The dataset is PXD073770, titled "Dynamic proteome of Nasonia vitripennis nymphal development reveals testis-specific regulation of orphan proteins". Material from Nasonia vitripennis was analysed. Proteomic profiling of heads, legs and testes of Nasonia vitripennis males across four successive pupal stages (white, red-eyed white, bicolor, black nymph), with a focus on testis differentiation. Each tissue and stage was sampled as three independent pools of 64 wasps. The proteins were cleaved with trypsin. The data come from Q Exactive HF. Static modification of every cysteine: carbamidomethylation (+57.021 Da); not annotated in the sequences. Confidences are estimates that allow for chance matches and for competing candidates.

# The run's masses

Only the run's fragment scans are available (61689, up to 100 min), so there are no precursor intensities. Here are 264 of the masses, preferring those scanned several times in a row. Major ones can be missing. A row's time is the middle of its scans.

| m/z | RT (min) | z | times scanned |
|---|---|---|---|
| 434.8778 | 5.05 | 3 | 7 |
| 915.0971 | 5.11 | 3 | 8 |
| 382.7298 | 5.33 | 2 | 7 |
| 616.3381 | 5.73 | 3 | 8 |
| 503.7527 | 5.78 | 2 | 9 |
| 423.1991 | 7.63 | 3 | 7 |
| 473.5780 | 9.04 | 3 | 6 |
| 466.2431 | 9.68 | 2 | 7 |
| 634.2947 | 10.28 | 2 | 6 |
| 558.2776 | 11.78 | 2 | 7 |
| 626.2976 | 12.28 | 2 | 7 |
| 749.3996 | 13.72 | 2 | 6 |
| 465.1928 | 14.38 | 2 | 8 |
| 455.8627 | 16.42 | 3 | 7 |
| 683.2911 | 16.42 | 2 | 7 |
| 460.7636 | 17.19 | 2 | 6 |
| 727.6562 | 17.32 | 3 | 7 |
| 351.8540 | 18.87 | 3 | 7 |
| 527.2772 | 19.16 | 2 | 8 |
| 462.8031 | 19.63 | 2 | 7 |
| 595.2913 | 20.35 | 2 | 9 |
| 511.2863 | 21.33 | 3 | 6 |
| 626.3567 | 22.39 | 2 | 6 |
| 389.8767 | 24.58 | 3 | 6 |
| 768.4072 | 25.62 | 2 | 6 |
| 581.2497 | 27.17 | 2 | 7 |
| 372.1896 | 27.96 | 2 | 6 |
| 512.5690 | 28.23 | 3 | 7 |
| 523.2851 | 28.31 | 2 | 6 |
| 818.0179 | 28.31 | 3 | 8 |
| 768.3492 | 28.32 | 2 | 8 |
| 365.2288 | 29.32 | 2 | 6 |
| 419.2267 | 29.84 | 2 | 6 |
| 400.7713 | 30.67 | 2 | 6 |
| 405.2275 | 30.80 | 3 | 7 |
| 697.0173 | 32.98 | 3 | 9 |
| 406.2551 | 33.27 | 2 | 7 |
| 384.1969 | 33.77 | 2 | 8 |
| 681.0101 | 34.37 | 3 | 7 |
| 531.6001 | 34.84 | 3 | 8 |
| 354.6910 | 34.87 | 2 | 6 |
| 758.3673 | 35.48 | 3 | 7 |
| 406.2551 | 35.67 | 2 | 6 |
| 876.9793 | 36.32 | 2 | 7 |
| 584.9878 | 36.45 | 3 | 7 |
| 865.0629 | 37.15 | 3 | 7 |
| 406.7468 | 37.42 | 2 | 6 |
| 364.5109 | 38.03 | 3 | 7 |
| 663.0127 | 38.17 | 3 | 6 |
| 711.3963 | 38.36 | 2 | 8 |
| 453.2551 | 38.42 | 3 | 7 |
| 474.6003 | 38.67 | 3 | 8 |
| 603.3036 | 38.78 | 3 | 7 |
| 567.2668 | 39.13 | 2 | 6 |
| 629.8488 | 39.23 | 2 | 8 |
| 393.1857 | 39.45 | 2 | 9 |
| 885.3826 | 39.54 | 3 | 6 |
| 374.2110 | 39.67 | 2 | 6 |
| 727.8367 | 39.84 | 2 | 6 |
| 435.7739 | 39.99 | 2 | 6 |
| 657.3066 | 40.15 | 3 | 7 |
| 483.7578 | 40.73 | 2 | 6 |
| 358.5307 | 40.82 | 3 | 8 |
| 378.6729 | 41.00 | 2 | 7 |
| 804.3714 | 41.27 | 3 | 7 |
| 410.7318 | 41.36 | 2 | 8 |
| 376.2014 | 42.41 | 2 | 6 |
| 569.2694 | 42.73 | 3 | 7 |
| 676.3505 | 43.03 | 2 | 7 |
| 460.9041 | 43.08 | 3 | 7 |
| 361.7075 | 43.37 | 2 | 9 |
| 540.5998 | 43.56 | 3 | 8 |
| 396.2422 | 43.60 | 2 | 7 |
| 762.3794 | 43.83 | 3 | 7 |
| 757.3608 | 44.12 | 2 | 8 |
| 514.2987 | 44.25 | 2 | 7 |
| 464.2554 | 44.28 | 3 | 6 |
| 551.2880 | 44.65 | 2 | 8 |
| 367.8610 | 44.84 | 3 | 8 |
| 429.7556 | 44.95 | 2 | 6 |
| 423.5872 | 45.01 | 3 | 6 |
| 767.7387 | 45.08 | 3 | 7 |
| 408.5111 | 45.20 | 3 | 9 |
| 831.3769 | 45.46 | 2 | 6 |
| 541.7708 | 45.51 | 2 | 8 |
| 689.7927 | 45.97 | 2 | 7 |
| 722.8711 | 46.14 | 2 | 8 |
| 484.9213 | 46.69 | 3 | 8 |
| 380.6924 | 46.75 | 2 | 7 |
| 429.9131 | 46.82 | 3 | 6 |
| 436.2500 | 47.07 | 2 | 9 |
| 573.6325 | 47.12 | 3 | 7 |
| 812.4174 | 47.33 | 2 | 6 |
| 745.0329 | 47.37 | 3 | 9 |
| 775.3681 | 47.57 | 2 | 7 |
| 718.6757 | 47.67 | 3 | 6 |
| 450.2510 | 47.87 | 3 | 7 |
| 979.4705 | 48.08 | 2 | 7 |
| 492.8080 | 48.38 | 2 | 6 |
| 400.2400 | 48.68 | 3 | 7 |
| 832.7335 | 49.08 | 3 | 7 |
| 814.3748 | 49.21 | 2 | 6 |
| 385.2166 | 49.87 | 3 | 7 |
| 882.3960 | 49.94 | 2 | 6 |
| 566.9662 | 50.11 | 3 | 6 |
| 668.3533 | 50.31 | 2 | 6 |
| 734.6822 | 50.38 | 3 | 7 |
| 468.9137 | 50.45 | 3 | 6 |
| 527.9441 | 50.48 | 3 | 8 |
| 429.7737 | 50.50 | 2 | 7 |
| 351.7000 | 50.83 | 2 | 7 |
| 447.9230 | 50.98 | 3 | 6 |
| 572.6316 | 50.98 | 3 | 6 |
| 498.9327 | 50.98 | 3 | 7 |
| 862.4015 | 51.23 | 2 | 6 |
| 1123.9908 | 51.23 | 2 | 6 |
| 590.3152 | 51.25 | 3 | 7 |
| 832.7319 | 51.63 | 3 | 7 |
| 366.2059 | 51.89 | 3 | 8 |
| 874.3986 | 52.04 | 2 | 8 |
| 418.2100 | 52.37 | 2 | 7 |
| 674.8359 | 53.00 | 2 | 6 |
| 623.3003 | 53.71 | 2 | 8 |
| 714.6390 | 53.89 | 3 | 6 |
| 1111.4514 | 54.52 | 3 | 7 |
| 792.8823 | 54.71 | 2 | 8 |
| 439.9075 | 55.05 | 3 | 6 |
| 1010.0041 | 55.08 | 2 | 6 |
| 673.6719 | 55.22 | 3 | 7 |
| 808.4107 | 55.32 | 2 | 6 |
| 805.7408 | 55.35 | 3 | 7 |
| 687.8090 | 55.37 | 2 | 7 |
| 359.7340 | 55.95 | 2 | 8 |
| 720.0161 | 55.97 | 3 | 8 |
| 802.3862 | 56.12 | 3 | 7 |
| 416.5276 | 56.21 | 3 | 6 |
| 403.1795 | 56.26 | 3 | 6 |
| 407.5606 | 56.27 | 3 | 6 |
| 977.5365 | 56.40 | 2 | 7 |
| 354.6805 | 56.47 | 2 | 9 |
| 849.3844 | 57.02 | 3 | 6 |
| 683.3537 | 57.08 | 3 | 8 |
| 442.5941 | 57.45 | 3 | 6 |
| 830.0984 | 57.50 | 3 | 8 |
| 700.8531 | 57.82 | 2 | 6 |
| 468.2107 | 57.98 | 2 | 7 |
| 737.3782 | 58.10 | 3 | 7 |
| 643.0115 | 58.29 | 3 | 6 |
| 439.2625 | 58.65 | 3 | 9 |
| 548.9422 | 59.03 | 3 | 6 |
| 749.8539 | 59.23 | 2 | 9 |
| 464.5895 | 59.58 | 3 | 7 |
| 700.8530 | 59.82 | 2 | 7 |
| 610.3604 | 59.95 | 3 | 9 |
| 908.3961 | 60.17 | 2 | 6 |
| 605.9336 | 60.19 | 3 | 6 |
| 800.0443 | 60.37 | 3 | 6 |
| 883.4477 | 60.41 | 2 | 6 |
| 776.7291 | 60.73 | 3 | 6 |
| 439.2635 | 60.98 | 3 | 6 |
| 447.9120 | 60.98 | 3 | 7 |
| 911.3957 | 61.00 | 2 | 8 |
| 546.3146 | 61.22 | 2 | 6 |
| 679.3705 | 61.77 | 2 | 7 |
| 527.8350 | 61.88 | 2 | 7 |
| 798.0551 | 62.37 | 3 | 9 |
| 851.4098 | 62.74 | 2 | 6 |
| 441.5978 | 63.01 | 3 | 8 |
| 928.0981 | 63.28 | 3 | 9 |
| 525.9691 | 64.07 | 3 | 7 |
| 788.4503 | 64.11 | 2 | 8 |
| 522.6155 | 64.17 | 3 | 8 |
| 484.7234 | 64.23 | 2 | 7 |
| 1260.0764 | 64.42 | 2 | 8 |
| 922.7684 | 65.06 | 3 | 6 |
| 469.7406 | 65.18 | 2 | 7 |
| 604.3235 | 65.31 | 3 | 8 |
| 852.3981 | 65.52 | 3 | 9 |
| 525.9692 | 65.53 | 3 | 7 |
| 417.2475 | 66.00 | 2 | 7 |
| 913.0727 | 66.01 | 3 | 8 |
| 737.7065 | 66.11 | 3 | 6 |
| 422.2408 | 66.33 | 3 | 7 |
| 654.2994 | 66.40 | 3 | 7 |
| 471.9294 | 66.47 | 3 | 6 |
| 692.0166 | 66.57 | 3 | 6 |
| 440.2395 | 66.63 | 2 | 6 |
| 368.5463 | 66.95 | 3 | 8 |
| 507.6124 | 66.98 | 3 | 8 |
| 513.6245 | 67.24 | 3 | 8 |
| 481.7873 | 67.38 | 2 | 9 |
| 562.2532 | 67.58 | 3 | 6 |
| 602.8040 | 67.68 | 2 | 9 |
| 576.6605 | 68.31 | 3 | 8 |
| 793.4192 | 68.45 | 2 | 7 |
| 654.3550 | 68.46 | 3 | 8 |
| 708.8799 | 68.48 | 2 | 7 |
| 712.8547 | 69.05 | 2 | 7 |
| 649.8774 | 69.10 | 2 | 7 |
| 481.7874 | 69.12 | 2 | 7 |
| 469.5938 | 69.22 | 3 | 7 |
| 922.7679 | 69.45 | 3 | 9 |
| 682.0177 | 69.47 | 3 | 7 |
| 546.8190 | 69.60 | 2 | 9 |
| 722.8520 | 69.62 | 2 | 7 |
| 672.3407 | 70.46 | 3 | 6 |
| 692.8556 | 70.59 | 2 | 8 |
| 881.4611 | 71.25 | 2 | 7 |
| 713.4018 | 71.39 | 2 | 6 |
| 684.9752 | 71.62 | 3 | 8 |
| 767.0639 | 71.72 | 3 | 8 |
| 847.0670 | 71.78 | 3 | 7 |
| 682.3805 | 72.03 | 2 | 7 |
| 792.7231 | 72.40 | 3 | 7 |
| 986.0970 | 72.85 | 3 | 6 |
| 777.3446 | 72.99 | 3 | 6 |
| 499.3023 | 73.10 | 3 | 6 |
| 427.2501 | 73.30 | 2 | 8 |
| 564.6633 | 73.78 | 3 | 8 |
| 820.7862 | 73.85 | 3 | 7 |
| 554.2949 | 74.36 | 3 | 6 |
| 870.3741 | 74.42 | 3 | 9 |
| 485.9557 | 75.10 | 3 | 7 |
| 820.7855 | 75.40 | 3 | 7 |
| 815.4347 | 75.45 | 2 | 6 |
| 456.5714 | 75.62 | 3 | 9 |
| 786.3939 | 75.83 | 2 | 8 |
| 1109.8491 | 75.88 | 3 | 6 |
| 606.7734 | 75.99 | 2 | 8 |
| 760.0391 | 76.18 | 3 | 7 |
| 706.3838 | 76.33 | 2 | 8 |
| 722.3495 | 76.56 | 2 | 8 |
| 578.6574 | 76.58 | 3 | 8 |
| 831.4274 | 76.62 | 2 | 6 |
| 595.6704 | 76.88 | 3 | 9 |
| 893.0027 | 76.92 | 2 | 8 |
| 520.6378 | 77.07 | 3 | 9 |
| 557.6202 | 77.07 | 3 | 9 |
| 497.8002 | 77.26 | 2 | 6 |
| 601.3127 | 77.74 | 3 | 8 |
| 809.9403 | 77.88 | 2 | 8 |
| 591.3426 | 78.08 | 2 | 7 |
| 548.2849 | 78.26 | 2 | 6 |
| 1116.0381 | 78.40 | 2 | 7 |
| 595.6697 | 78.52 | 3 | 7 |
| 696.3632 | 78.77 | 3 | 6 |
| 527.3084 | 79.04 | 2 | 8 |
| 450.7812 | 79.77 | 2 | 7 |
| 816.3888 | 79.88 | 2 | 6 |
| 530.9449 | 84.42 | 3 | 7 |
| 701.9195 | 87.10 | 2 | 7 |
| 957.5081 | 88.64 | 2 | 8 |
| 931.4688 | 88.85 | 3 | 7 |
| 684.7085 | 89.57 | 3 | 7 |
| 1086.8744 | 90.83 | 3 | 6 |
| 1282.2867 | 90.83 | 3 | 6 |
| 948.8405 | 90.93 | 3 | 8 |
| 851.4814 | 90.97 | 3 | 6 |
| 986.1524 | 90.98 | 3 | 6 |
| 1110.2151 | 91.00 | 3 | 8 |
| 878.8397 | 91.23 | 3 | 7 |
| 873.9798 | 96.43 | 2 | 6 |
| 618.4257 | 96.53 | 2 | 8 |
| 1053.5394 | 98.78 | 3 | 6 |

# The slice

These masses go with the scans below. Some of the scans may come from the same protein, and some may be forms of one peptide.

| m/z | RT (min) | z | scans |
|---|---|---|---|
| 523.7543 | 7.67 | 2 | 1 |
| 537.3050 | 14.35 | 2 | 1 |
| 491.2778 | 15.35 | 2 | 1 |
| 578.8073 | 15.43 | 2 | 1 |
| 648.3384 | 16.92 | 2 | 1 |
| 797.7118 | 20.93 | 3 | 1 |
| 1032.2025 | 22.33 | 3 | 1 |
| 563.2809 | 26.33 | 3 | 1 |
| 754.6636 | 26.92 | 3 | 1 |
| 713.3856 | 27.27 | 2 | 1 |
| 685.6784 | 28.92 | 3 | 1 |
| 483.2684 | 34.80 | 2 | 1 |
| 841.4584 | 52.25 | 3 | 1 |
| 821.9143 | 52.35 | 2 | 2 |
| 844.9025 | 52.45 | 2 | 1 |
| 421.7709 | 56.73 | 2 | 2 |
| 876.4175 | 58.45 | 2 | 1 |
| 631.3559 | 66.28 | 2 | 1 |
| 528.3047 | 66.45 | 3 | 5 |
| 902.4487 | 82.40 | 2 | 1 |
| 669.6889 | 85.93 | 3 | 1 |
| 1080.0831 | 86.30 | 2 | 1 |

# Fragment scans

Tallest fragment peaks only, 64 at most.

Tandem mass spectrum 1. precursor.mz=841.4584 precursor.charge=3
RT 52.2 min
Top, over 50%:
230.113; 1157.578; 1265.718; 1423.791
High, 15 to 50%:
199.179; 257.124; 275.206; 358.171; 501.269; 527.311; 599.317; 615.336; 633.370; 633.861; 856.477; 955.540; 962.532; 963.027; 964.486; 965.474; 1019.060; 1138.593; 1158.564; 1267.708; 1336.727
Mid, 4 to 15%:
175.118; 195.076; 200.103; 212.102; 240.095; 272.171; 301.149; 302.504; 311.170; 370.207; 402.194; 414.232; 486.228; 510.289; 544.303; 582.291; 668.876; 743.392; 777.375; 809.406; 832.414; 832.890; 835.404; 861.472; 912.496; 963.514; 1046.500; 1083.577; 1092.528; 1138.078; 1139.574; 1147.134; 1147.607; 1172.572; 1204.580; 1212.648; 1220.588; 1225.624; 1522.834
Assignment: TQQQITTAQVSAPNVVLQAGPDKK 99%
Source protein: Ubiquitin-like protease family profile domain-containing protein (A0A7M7H4J1)
Marked peaks: [(1265.718, "y12"), (230.113, "b2"), (1423.791, "y14"), (963.027, "y19(2+)+i"), (962.532, "y19(2+)"), (257.124, "int(QQ)"), (633.370, "y12(2+)"), (358.171, "b3"), (599.317, "b5"), (856.477, "y8"), (1138.593, "y22-NH3(2+)"), (1336.727, "y13"), (955.540, "y9"), (615.336, "y6"), (275.206, "y2"), (1019.060, "y20(2+)"), (1522.834, "y15"), (486.228, "b4"), (212.102, "b2-H2O"), (301.149, "int(TAQ)"), (743.392, "y7"), (402.194, "int(TTAQ)"), (544.303, "y5"), (861.472, "y17(2+)"), (1147.134, "y22(2+)"), (668.876, "y13(2+)"), (370.207, "int(QQI)"), (200.103, "int(AQ)"), (311.170, "int(PNV)"), (582.291, "b5-NH3")]

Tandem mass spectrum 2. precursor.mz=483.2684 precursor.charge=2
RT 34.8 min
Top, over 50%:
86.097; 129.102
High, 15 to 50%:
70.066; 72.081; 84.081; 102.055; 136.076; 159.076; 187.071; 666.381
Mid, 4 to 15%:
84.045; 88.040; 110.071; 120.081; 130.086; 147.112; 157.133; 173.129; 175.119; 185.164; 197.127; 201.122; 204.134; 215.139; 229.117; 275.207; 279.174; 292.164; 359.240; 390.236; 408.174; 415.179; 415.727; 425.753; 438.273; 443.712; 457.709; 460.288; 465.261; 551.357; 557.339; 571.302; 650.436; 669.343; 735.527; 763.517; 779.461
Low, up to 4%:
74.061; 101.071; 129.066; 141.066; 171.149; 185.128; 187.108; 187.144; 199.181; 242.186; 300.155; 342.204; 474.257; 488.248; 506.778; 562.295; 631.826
Assignment: DALDLYKK 99%
Source protein: ENTH domain-containing protein (A0A7M7Q8L9)
Marked peaks: [(86.097, "L/I immonium"), (129.102, "y1-H2O"), (159.076, "a2"), (187.071, "b2"), (84.081, "K-NH3 immonium"), (666.381, "y5"), (136.076, "Y immonium"), (147.112, "y1"), (551.357, "y4"), (779.461, "y6"), (157.133, "int(AL-CO)"), (275.207, "y2"), (390.236, "y6(2+)"), (292.164, "int(YK)"), (130.086, "y1-NH3"), (229.117, "int(LD)"), (201.122, "int(LD-CO)"), (425.753, "y7(2+)"), (88.040, "a1"), (438.273, "y3"), (415.179, "b4"), (474.257, "precursor-H2O(2+)"), (185.128, "int(AL)"), (300.155, "b3"), (342.204, "int(LDL)")]

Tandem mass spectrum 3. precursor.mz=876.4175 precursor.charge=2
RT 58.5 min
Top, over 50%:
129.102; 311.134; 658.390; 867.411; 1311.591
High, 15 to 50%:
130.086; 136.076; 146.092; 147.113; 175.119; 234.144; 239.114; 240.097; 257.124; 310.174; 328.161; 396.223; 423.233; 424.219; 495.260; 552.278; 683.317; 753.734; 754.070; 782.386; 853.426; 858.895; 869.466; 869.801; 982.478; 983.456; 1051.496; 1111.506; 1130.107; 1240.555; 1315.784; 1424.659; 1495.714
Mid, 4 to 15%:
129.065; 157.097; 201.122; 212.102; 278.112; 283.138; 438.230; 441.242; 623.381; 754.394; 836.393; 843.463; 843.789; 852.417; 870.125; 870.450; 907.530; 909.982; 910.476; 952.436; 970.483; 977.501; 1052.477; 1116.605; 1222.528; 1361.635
Assignment: QQALAEEEAVMNQYK 99%
Source protein: ENTH domain-containing protein (A0A7M7Q8L9)
Marked peaks: [(311.134, "b3-NH3"), (129.102, "y1-H2O"), (867.411, "precursor-H2O(2+)"), (1311.591, "y11"), (1240.555, "y10"), (683.317, "y5"), (240.097, "b2-NH3"), (424.219, "b4-NH3"), (1111.506, "y9"), (147.113, "y1"), (136.076, "Y immonium"), (853.426, "y7"), (782.386, "y6"), (552.278, "y4"), (1424.659, "y12"), (1495.714, "y13"), (257.124, "b2"), (328.161, "b3"), (239.114, "b2-H2O"), (310.174, "y2"), (982.478, "y8"), (495.260, "b5-NH3"), (130.086, "y1-NH3"), (423.233, "b4-H2O"), (1051.496, "b10-H2O"), (441.242, "b4"), (1052.477, "b10-NH3"), (836.393, "y7-NH3"), (1222.528, "y10-H2O"), (952.436, "b9-H2O"), (438.230, "y3")]

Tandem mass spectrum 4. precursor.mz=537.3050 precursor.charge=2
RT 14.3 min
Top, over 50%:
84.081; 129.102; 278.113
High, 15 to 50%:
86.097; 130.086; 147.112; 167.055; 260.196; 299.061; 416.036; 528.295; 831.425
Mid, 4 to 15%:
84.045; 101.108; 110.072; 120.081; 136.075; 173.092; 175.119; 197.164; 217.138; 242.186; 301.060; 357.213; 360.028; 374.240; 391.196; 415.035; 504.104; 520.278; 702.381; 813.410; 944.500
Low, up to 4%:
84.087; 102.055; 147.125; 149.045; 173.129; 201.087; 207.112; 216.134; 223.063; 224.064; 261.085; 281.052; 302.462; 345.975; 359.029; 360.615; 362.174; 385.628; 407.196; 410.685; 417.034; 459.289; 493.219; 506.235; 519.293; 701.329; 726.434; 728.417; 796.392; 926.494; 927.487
Assignment: KLENEQALK with an M+1 precursor 99%
Source protein: 4'-phosphopantetheine phosphatase (A0A7M7H294)
Marked peaks: [(129.102, "y1-H2O"), (84.081, "K-NH3 immonium"), (147.112, "y1"), (260.196, "y2"), (86.097, "L/I immonium"), (831.425, "y7"), (528.295, "precursor-NH3(2+)"), (130.086, "y1-NH3"), (944.500, "y8"), (702.381, "y6"), (813.410, "b7"), (84.045, "E-H2O immonium"), (242.186, "b2"), (101.108, "a1"), (927.487, "y8-NH3"), (102.055, "E immonium"), (459.289, "y4"), (926.494, "b8"), (796.392, "b7-NH3")]

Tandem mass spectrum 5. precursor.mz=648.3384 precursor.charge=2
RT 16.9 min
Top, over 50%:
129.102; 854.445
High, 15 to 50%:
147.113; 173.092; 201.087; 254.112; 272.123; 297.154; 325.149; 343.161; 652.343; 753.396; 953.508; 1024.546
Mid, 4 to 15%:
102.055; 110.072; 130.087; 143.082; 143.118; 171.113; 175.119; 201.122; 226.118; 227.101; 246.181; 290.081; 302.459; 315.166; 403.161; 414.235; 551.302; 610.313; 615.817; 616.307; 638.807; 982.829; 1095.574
Assignment: EAAAVTTTTTTTK 99%
Source protein: Ubiquitin-like protease family profile domain-containing protein (A0A7M7H4J1)
Marked peaks: [(854.445, "y8"), (129.102, "y1-H2O"), (953.508, "y9"), (325.149, "b4-H2O"), (254.112, "b3-H2O"), (753.396, "y7"), (272.123, "b3"), (343.161, "b4"), (173.092, "a2"), (201.087, "b2"), (1024.546, "y10"), (147.113, "y1"), (652.343, "y6"), (1095.574, "y11"), (143.118, "int(AV-CO)"), (201.122, "int(VT)"), (551.302, "y5"), (143.082, "int(AA)"), (130.087, "y1-NH3"), (315.166, "a4"), (171.113, "int(AV)"), (102.055, "a1")]

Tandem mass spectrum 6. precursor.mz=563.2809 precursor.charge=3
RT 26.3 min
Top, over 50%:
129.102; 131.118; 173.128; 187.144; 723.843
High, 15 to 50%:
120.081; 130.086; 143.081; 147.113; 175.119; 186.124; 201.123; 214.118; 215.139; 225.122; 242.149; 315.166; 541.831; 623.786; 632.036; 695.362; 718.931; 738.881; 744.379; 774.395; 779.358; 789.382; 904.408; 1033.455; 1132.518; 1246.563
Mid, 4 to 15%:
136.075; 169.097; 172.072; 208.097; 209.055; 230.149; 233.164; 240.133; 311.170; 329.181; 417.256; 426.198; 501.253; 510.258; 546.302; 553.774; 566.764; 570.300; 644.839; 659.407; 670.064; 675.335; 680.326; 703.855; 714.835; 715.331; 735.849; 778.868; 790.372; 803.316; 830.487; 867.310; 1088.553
Assignment: no confident match

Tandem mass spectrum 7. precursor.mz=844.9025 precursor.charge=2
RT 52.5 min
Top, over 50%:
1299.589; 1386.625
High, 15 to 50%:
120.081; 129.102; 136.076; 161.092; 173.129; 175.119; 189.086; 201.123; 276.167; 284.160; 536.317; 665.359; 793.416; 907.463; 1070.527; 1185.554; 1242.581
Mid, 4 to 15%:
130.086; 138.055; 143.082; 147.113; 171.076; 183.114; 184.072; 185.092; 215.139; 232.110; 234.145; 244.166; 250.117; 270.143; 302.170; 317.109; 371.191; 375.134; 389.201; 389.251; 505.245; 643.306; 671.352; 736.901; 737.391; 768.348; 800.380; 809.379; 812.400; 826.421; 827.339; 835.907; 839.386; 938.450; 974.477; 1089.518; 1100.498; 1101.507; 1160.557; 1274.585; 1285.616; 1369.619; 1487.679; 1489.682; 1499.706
Assignment: not identified

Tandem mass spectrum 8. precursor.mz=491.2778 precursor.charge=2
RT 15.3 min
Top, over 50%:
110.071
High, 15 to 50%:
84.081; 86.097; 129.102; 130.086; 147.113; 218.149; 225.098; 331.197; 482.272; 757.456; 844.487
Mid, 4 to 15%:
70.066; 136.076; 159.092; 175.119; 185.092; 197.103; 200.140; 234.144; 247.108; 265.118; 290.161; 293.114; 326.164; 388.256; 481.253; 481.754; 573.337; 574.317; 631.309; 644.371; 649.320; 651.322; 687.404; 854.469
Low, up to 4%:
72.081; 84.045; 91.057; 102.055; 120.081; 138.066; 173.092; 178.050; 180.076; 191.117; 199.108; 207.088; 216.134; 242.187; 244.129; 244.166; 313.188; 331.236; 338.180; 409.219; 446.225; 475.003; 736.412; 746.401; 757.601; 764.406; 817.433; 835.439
Assignment: HSLAGQGLAK 99%
Source protein: ENTH domain-containing protein (A0A7M7Q8L9)
Marked peaks: [(110.071, "H immonium"), (129.102, "y1-H2O"), (482.272, "precursor-H2O(2+)"), (86.097, "L/I immonium"), (225.098, "b2"), (147.113, "y1"), (844.487, "y9"), (757.456, "y8"), (84.081, "K-NH3 immonium"), (130.086, "y1-NH3"), (218.149, "y2"), (651.322, "b7"), (644.371, "y7"), (573.337, "y6"), (388.256, "y4"), (197.103, "a2"), (326.164, "b7(2+)"), (200.140, "y2-H2O"), (736.412, "a8"), (409.219, "b4"), (764.406, "b8"), (338.180, "b3"), (817.433, "b9-H2O"), (84.045, "Q-NH3 immonium"), (331.236, "y3"), (207.088, "b2-H2O"), (835.439, "b9")]
Likely interfering peptide: EYIKDPSK (2+, m/z 490.26): y2 234.144, b2 293.114, y3 331.197, y4 446.225, y5 574.317, b5 649.320, y6 687.404

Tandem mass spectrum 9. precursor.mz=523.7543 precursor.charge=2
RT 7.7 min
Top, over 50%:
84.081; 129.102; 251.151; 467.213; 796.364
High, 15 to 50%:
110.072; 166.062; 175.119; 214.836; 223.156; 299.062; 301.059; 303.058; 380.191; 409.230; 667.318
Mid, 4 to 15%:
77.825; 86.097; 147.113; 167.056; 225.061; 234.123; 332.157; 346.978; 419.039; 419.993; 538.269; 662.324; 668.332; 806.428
Assignment: LHEEEPHR 99%
Source protein: 4'-phosphopantetheine phosphatase (A0A7M7H294)
Marked peaks: [(467.213, "y7(2+)"), (796.364, "y6"), (251.151, "b2"), (409.230, "y3"), (110.072, "H immonium"), (175.119, "y1"), (223.156, "a2"), (667.318, "y5"), (380.191, "b3"), (538.269, "y4"), (86.097, "L/I immonium")]

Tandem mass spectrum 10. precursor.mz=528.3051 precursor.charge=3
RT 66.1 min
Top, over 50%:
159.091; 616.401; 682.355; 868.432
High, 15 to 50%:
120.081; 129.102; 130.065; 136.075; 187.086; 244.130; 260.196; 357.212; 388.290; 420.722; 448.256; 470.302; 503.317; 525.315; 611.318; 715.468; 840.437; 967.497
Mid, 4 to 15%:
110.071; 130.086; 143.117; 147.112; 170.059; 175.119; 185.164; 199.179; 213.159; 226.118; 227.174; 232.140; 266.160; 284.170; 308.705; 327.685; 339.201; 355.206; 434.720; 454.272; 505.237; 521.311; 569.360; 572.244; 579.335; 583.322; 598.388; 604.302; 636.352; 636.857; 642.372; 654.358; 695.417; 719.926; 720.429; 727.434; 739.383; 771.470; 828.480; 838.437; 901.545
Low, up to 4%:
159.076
Assignment: unidentified

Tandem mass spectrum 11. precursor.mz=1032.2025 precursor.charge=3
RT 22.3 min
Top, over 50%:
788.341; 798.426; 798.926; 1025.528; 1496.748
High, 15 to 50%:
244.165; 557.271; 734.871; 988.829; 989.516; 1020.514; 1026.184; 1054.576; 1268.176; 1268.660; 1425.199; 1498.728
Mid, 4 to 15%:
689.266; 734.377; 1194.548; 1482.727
Assignment: no peptide assigned

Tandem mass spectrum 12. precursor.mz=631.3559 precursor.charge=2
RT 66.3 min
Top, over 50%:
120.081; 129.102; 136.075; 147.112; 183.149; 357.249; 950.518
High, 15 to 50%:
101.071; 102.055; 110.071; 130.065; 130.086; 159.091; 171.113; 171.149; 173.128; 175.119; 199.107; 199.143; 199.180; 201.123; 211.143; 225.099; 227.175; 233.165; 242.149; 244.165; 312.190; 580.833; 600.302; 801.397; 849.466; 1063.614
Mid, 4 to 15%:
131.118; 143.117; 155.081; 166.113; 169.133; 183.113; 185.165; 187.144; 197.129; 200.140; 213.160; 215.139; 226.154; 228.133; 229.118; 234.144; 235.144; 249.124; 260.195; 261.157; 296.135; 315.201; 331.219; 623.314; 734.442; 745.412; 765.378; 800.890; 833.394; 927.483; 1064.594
Assignment: TPITDYTLPIK 99%
Source protein: Ubiquitin-like protease family profile domain-containing protein (A0A7M7H4J1)
Marked peaks: [(129.102, "y1-H2O"), (136.075, "Y immonium"), (147.112, "y1"), (950.518, "y8"), (357.249, "y3"), (171.113, "a2"), (199.107, "b2"), (130.086, "y1-NH3"), (580.833, "y10(2+)"), (849.466, "y7"), (312.190, "b3"), (734.442, "y6"), (260.195, "y2")]

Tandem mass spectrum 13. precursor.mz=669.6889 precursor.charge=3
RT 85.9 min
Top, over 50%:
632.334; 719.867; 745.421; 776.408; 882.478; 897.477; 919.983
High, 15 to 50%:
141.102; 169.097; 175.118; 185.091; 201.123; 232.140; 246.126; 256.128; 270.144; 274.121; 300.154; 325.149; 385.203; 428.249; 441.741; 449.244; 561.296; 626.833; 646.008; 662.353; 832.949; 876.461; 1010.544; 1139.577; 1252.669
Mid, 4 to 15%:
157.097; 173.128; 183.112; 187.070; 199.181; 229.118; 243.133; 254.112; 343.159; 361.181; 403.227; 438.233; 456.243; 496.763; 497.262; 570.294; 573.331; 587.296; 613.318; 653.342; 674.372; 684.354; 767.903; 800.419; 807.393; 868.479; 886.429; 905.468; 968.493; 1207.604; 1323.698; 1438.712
Assignment: APSSLLDALEQHLASLEGR 99%
Source protein: ENTH domain-containing protein (A0A7M7Q8L9)
Marked peaks: [(632.334, "y6"), (776.408, "y14(2+)"), (719.867, "y13(2+)"), (745.421, "y7"), (919.983, "y17(2+)"), (882.478, "y8"), (561.296, "y5"), (141.102, "a2"), (1139.577, "y10"), (232.140, "y2"), (1010.544, "y9"), (662.353, "y12(2+)"), (876.461, "y16(2+)"), (169.097, "b2"), (646.008, "y18(3+)"), (832.949, "y15(2+)"), (441.741, "y8(2+)"), (185.091, "int(PS)"), (428.249, "a5"), (201.123, "int(SL)"), (300.154, "int(LDA)"), (626.833, "y11(2+)"), (175.118, "y1"), (325.149, "b4-H2O"), (256.128, "b3"), (1252.669, "y11"), (157.097, "int(PS-CO)"), (1438.712, "y13"), (613.318, "int(PSSLLD)"), (868.479, "b9"), (438.233, "b5-H2O"), (570.294, "y10(2+)"), (497.262, "y9-NH3(2+)"), (456.243, "b5"), (496.763, "y9-H2O(2+)"), (243.133, "int(LE)"), (187.070, "int(DA)"), (653.342, "y12-H2O(2+)"), (1323.698, "y12"), (361.181, "y3"), (684.354, "b7"), (183.112, "int(SL-H2O)"), (343.159, "b4"), (229.118, "int(LD)"), (767.903, "y14-NH3(2+)"), (173.128, "int(SL-CO)")]

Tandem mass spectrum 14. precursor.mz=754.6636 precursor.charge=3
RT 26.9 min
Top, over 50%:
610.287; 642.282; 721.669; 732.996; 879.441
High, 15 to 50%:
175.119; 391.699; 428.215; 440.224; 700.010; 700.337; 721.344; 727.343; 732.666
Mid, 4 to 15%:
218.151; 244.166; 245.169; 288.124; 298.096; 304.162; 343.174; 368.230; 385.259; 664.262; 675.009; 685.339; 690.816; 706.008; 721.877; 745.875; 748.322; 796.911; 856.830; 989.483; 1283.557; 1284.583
Assignment: unknown

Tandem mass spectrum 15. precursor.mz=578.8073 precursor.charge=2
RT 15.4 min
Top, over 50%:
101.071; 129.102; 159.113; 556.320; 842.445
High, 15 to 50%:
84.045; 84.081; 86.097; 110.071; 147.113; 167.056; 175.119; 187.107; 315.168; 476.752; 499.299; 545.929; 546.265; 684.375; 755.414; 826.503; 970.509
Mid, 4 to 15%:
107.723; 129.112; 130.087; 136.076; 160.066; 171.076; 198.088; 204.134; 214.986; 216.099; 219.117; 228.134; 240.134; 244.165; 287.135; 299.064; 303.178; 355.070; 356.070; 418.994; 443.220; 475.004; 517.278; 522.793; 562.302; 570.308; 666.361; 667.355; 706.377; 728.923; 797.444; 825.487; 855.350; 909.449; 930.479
Assignment: SVQSAQGPVQR 99%
Source protein: Ubiquitin-like protease family profile domain-containing protein (A0A7M7H4J1)
Marked peaks: [(159.113, "a2"), (842.445, "y8"), (556.320, "y5"), (101.071, "Q immonium"), (684.375, "y6"), (476.752, "y9-H2O(2+)"), (755.414, "y7"), (175.119, "y1"), (187.107, "b2"), (970.509, "y9"), (499.299, "y4"), (84.045, "Q-NH3 immonium"), (315.168, "b3"), (216.099, "int(QS)"), (198.088, "int(QS-H2O)"), (287.135, "int(QSA)"), (667.355, "y6-NH3"), (303.178, "y2"), (129.112, "R immonium"), (228.134, "int(VQ)")]

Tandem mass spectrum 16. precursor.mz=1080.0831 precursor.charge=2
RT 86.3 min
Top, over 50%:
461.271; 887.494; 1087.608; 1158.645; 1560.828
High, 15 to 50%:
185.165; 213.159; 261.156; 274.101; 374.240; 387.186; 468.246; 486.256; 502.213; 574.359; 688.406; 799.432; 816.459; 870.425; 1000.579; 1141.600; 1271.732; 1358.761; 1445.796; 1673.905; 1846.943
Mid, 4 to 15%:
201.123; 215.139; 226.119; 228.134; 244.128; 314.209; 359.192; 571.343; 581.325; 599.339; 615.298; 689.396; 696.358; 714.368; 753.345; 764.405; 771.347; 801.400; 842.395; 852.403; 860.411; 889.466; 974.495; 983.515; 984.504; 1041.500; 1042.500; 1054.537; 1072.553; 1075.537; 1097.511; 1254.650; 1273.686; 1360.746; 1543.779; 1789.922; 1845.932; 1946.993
Assignment: VLTGDLDSSLASLAQNLSINK 99%
Source protein: ENTH domain-containing protein (A0A7M7Q8L9)
Marked peaks: [(1158.645, "y11"), (1087.608, "y10"), (887.494, "y8"), (461.271, "y4"), (1560.828, "y15"), (1445.796, "y14"), (261.156, "y2"), (1358.761, "y13"), (1271.732, "y12"), (213.159, "b2"), (816.459, "y7"), (185.165, "a2"), (486.256, "b5"), (1000.579, "y9"), (274.101, "int(TGD)"), (870.425, "b9-H2O"), (468.246, "b5-H2O"), (387.186, "int(LTGD)"), (574.359, "y5"), (799.432, "y7-NH3"), (1673.905, "y16"), (374.240, "y3"), (714.368, "b7"), (314.209, "b3"), (1072.553, "b11"), (599.339, "b6"), (696.358, "b7-H2O"), (581.325, "b6-H2O"), (801.400, "b8"), (1054.537, "b11-H2O"), (215.139, "int(LT)"), (1946.993, "y19"), (1254.650, "b13-H2O"), (571.343, "a6"), (228.134, "int(NL)"), (359.192, "int(SSLA)"), (201.123, "int(SL)"), (244.128, "y2-NH3")]

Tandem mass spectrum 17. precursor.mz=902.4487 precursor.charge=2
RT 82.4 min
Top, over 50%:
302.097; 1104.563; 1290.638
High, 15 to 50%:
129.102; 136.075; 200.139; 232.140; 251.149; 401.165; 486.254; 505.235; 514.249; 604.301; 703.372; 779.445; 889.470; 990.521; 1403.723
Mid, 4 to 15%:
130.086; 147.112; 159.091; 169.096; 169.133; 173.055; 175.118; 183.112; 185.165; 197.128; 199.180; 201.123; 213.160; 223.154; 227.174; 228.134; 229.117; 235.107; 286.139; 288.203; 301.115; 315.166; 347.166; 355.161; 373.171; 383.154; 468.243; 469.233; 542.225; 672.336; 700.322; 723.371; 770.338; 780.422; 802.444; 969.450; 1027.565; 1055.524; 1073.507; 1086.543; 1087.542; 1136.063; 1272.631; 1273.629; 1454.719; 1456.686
Assignment: NGEVLWNTSVVVGTDGR with an M+1 precursor 90%
Source protein: Beta-ureidopropionase (100114526, A0A7M7G229)
Marked peaks: [(1290.638, "y12"), (1104.563, "y11"), (505.235, "y5"), (1403.723, "y13"), (990.521, "y10"), (703.372, "y7"), (889.470, "y9"), (604.301, "y6"), (232.140, "y2"), (373.171, "int(VGTD)"), (185.165, "int(VL-CO)"), (159.091, "W immonium"), (802.444, "y8"), (1087.542, "y11-NH3"), (175.118, "y1"), (1273.629, "y12-H2O+i"), (229.117, "int(EV)"), (213.160, "int(VL)"), (1086.543, "y11-H2O"), (286.139, "int(GEV)"), (201.123, "int(EV-CO)"), (383.154, "b4-NH3"), (301.115, "b3"), (173.055, "int(DG)"), (1272.631, "y12-H2O"), (347.166, "y3")]

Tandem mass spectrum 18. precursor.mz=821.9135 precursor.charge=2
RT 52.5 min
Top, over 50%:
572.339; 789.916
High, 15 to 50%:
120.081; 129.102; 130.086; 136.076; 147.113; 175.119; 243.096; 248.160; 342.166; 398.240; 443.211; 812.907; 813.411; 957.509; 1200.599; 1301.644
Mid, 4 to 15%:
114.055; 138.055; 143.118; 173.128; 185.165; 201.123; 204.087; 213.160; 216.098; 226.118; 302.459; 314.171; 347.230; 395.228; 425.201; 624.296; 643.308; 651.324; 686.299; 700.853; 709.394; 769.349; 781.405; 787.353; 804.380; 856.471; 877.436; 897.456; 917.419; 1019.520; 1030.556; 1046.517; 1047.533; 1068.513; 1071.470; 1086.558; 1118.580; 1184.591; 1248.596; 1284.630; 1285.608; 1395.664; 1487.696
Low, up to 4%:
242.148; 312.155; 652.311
Assignment: [Acetyl]-AEVTNETFHPQSIK 90%
Source protein: 4'-phosphopantetheine phosphatase (A0A7M7H294)
Marked peaks: [(572.339, "y5"), (129.102, "y1-H2O"), (243.096, "b2"), (147.113, "y1"), (1301.644, "y11"), (342.166, "b3"), (120.081, "F immonium"), (813.411, "precursor-H2O(2+)+i"), (1200.599, "y10"), (957.509, "y8"), (812.907, "precursor-H2O(2+)"), (130.086, "y1-NH3"), (443.211, "b4"), (114.055, "b1"), (1086.558, "y9"), (425.201, "b4-H2O"), (709.394, "y6"), (856.471, "y7"), (314.171, "a3"), (769.349, "b7-H2O"), (216.098, "int(TN)"), (347.230, "y3"), (201.123, "int(VT)"), (700.853, "y12(2+)"), (651.324, "y11(2+)"), (1071.470, "b9"), (686.299, "b6"), (1284.630, "y11-NH3"), (173.128, "int(VT-CO)"), (226.118, "int(PQ)"), (787.353, "b7")]
Likely interfering peptide: VIRDFM[Oxidation]IQGGDFTK (2+, m/z 821.92): b2 213.160, y2 248.160, y3 395.228, y6 624.296, b11 1248.596, b12 1395.664

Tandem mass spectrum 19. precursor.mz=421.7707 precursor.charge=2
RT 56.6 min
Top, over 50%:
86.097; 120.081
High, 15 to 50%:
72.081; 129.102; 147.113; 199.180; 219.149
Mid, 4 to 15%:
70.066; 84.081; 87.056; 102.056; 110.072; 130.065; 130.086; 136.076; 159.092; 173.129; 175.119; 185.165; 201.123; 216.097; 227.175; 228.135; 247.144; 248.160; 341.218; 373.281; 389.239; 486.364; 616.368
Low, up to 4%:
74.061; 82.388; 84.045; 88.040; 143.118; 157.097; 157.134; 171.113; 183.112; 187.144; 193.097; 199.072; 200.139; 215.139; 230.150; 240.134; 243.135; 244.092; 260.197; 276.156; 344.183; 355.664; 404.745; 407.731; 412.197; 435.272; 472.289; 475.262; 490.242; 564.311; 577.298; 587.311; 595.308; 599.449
Assignment: IINLLEK 95%
Source protein: ENTH domain-containing protein (A0A7M7Q8L9)
Marked peaks: [(86.097, "L/I immonium"), (129.102, "y1-H2O"), (199.180, "a2"), (147.113, "y1"), (84.081, "K-NH3 immonium"), (616.368, "y5"), (130.086, "y1-NH3"), (227.175, "b2"), (102.056, "E immonium"), (389.239, "y3"), (87.056, "N immonium"), (341.218, "b3"), (276.156, "y2"), (84.045, "E-H2O immonium")]

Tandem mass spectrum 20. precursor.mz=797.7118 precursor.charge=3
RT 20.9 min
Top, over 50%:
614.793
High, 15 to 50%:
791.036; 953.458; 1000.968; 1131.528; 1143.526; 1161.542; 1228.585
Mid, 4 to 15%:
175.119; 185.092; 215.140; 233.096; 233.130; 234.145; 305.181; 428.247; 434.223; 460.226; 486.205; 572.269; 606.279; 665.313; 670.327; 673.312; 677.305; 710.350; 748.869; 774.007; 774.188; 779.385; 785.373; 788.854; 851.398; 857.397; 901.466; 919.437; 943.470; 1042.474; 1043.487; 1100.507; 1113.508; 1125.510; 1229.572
Assignment: unassigned

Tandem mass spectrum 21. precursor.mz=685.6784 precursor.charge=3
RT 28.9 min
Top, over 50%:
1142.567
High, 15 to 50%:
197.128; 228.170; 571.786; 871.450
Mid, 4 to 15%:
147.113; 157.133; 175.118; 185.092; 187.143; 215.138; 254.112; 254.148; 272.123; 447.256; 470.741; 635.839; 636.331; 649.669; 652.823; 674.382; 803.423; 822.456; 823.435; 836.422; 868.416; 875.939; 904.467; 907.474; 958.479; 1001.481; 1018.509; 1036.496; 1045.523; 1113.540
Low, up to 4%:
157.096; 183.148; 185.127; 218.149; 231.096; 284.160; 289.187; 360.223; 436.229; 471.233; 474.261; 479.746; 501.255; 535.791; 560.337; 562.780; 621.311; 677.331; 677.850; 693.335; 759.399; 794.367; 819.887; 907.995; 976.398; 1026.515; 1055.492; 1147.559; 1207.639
Assignment: LTSPHTQAAENTENLSAAAK with an M+1 precursor 99%
Source protein: Ubiquitin-like protease family profile domain-containing protein (A0A7M7H4J1)
Marked peaks: [(197.128, "b2-H2O"), (674.382, "y7"), (803.423, "y8"), (447.256, "y5"), (215.138, "b2"), (147.113, "y1"), (1018.509, "y10"), (904.467, "y9"), (1036.496, "b10"), (187.143, "a2"), (272.123, "int(AAE)"), (868.416, "y17-NH3(2+)"), (1001.481, "y10-NH3"), (836.422, "b8"), (254.112, "int(AAE-H2O)"), (560.337, "y6"), (218.149, "y2"), (1147.559, "y11"), (819.887, "y16-NH3(2+)"), (289.187, "y3"), (284.160, "b3-H2O"), (360.223, "y4")]

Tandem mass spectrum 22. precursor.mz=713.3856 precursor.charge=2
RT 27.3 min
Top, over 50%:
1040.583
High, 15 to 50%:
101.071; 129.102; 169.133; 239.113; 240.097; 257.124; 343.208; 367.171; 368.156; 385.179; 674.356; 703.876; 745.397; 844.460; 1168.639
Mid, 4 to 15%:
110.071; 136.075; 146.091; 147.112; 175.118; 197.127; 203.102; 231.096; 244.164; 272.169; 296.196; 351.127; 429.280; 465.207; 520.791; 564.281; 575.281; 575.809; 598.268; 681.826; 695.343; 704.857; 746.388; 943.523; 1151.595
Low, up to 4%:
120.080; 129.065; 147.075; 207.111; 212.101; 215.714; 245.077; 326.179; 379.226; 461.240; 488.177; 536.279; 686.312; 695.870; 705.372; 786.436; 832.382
Assignment: QQQPVVAVNSAQR with an M+1 precursor 99%
Source protein: Ubiquitin-like protease family profile domain-containing protein (A0A7M7H4J1)
Marked peaks: [(1040.583, "y10"), (703.876, "precursor-H2O(2+)"), (745.397, "y7"), (844.460, "y8"), (240.097, "b2-NH3"), (239.113, "b2-H2O"), (257.124, "b2"), (368.156, "b3-NH3"), (1168.639, "y11"), (101.071, "a1"), (367.171, "b3-H2O"), (674.356, "y6"), (169.133, "int(PV-CO)"), (385.179, "b3"), (575.281, "y5"), (175.118, "y1"), (575.809, "y11-H2O(2+)"), (564.281, "b5-NH3"), (520.791, "y10(2+)"), (465.207, "b4-NH3"), (197.127, "int(PV)"), (943.523, "y9"), (1151.595, "y11-NH3"), (296.196, "int(PVV)"), (461.240, "y4")]

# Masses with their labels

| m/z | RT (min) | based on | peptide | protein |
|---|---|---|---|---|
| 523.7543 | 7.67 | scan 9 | LHEEEPHR | 4'-phosphopantetheine phosphatase (A0A7M7H294) |
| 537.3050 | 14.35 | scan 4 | KLENEQALK with an M+1 precursor | 4'-phosphopantetheine phosphatase (A0A7M7H294) |
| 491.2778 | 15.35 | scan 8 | HSLAGQGLAK | ENTH domain-containing protein (A0A7M7Q8L9) |
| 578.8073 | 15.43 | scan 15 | SVQSAQGPVQR | Ubiquitin-like protease family profile domain-containing protein (A0A7M7H4J1) |
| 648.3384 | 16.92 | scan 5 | EAAAVTTTTTTTK | Ubiquitin-like protease family profile domain-containing protein (A0A7M7H4J1) |
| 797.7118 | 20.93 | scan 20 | not assigned | - |
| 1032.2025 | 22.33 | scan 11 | not assigned | - |
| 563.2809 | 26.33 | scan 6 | not assigned | - |
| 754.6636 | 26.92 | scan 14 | not assigned | - |
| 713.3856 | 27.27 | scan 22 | QQQPVVAVNSAQR with an M+1 precursor | Ubiquitin-like protease family profile domain-containing protein (A0A7M7H4J1) |
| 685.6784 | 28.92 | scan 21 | LTSPHTQAAENTENLSAAAK with an M+1 precursor | Ubiquitin-like protease family profile domain-containing protein (A0A7M7H4J1) |
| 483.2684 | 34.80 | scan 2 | DALDLYKK | ENTH domain-containing protein (A0A7M7Q8L9) |
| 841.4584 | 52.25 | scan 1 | TQQQITTAQVSAPNVVLQAGPDKK | Ubiquitin-like protease family profile domain-containing protein (A0A7M7H4J1) |
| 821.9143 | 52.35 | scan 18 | [Acetyl]-AEVTNETFHPQSIK | 4'-phosphopantetheine phosphatase (A0A7M7H294) |
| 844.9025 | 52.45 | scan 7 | not assigned | - |
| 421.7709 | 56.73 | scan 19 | IINLLEK | ENTH domain-containing protein (A0A7M7Q8L9) |
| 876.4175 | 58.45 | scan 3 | QQALAEEEAVMNQYK | ENTH domain-containing protein (A0A7M7Q8L9) |
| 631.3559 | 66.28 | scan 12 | TPITDYTLPIK | Ubiquitin-like protease family profile domain-containing protein (A0A7M7H4J1) |
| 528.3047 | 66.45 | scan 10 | not assigned | - |
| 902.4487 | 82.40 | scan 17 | NGEVLWNTSVVVGTDGR with an M+1 precursor | Beta-ureidopropionase (A0A7M7G229) |
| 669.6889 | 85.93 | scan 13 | APSSLLDALEQHLASLEGR | ENTH domain-containing protein (A0A7M7Q8L9) |
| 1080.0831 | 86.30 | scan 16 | VLTGDLDSSLASLAQNLSINK | ENTH domain-containing protein (A0A7M7Q8L9) |

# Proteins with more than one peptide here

- Scans 1, 5, 12, 15, 21 and 22: 6 peptides of Ubiquitin-like protease family profile domain-containing protein (A0A7M7H4J1). These scans cover residues 155-178, 310-333, 970-989, 1203-1213 and 1339-1351 of its 1393 residues.
- Scans 2, 3, 8, 13, 16 and 19: 6 peptides of ENTH domain-containing protein (A0A7M7Q8L9). These scans cover residues 15-24, 224-230, 241-248, 279-297, 352-366 and 732-752 of its 881 residues.
- Scans 4, 9 and 18: 3 peptides of 4'-phosphopantetheine phosphatase (A0A7M7H294). These scans cover residues 2-15, 527-535 and 608-615 of its 831 residues.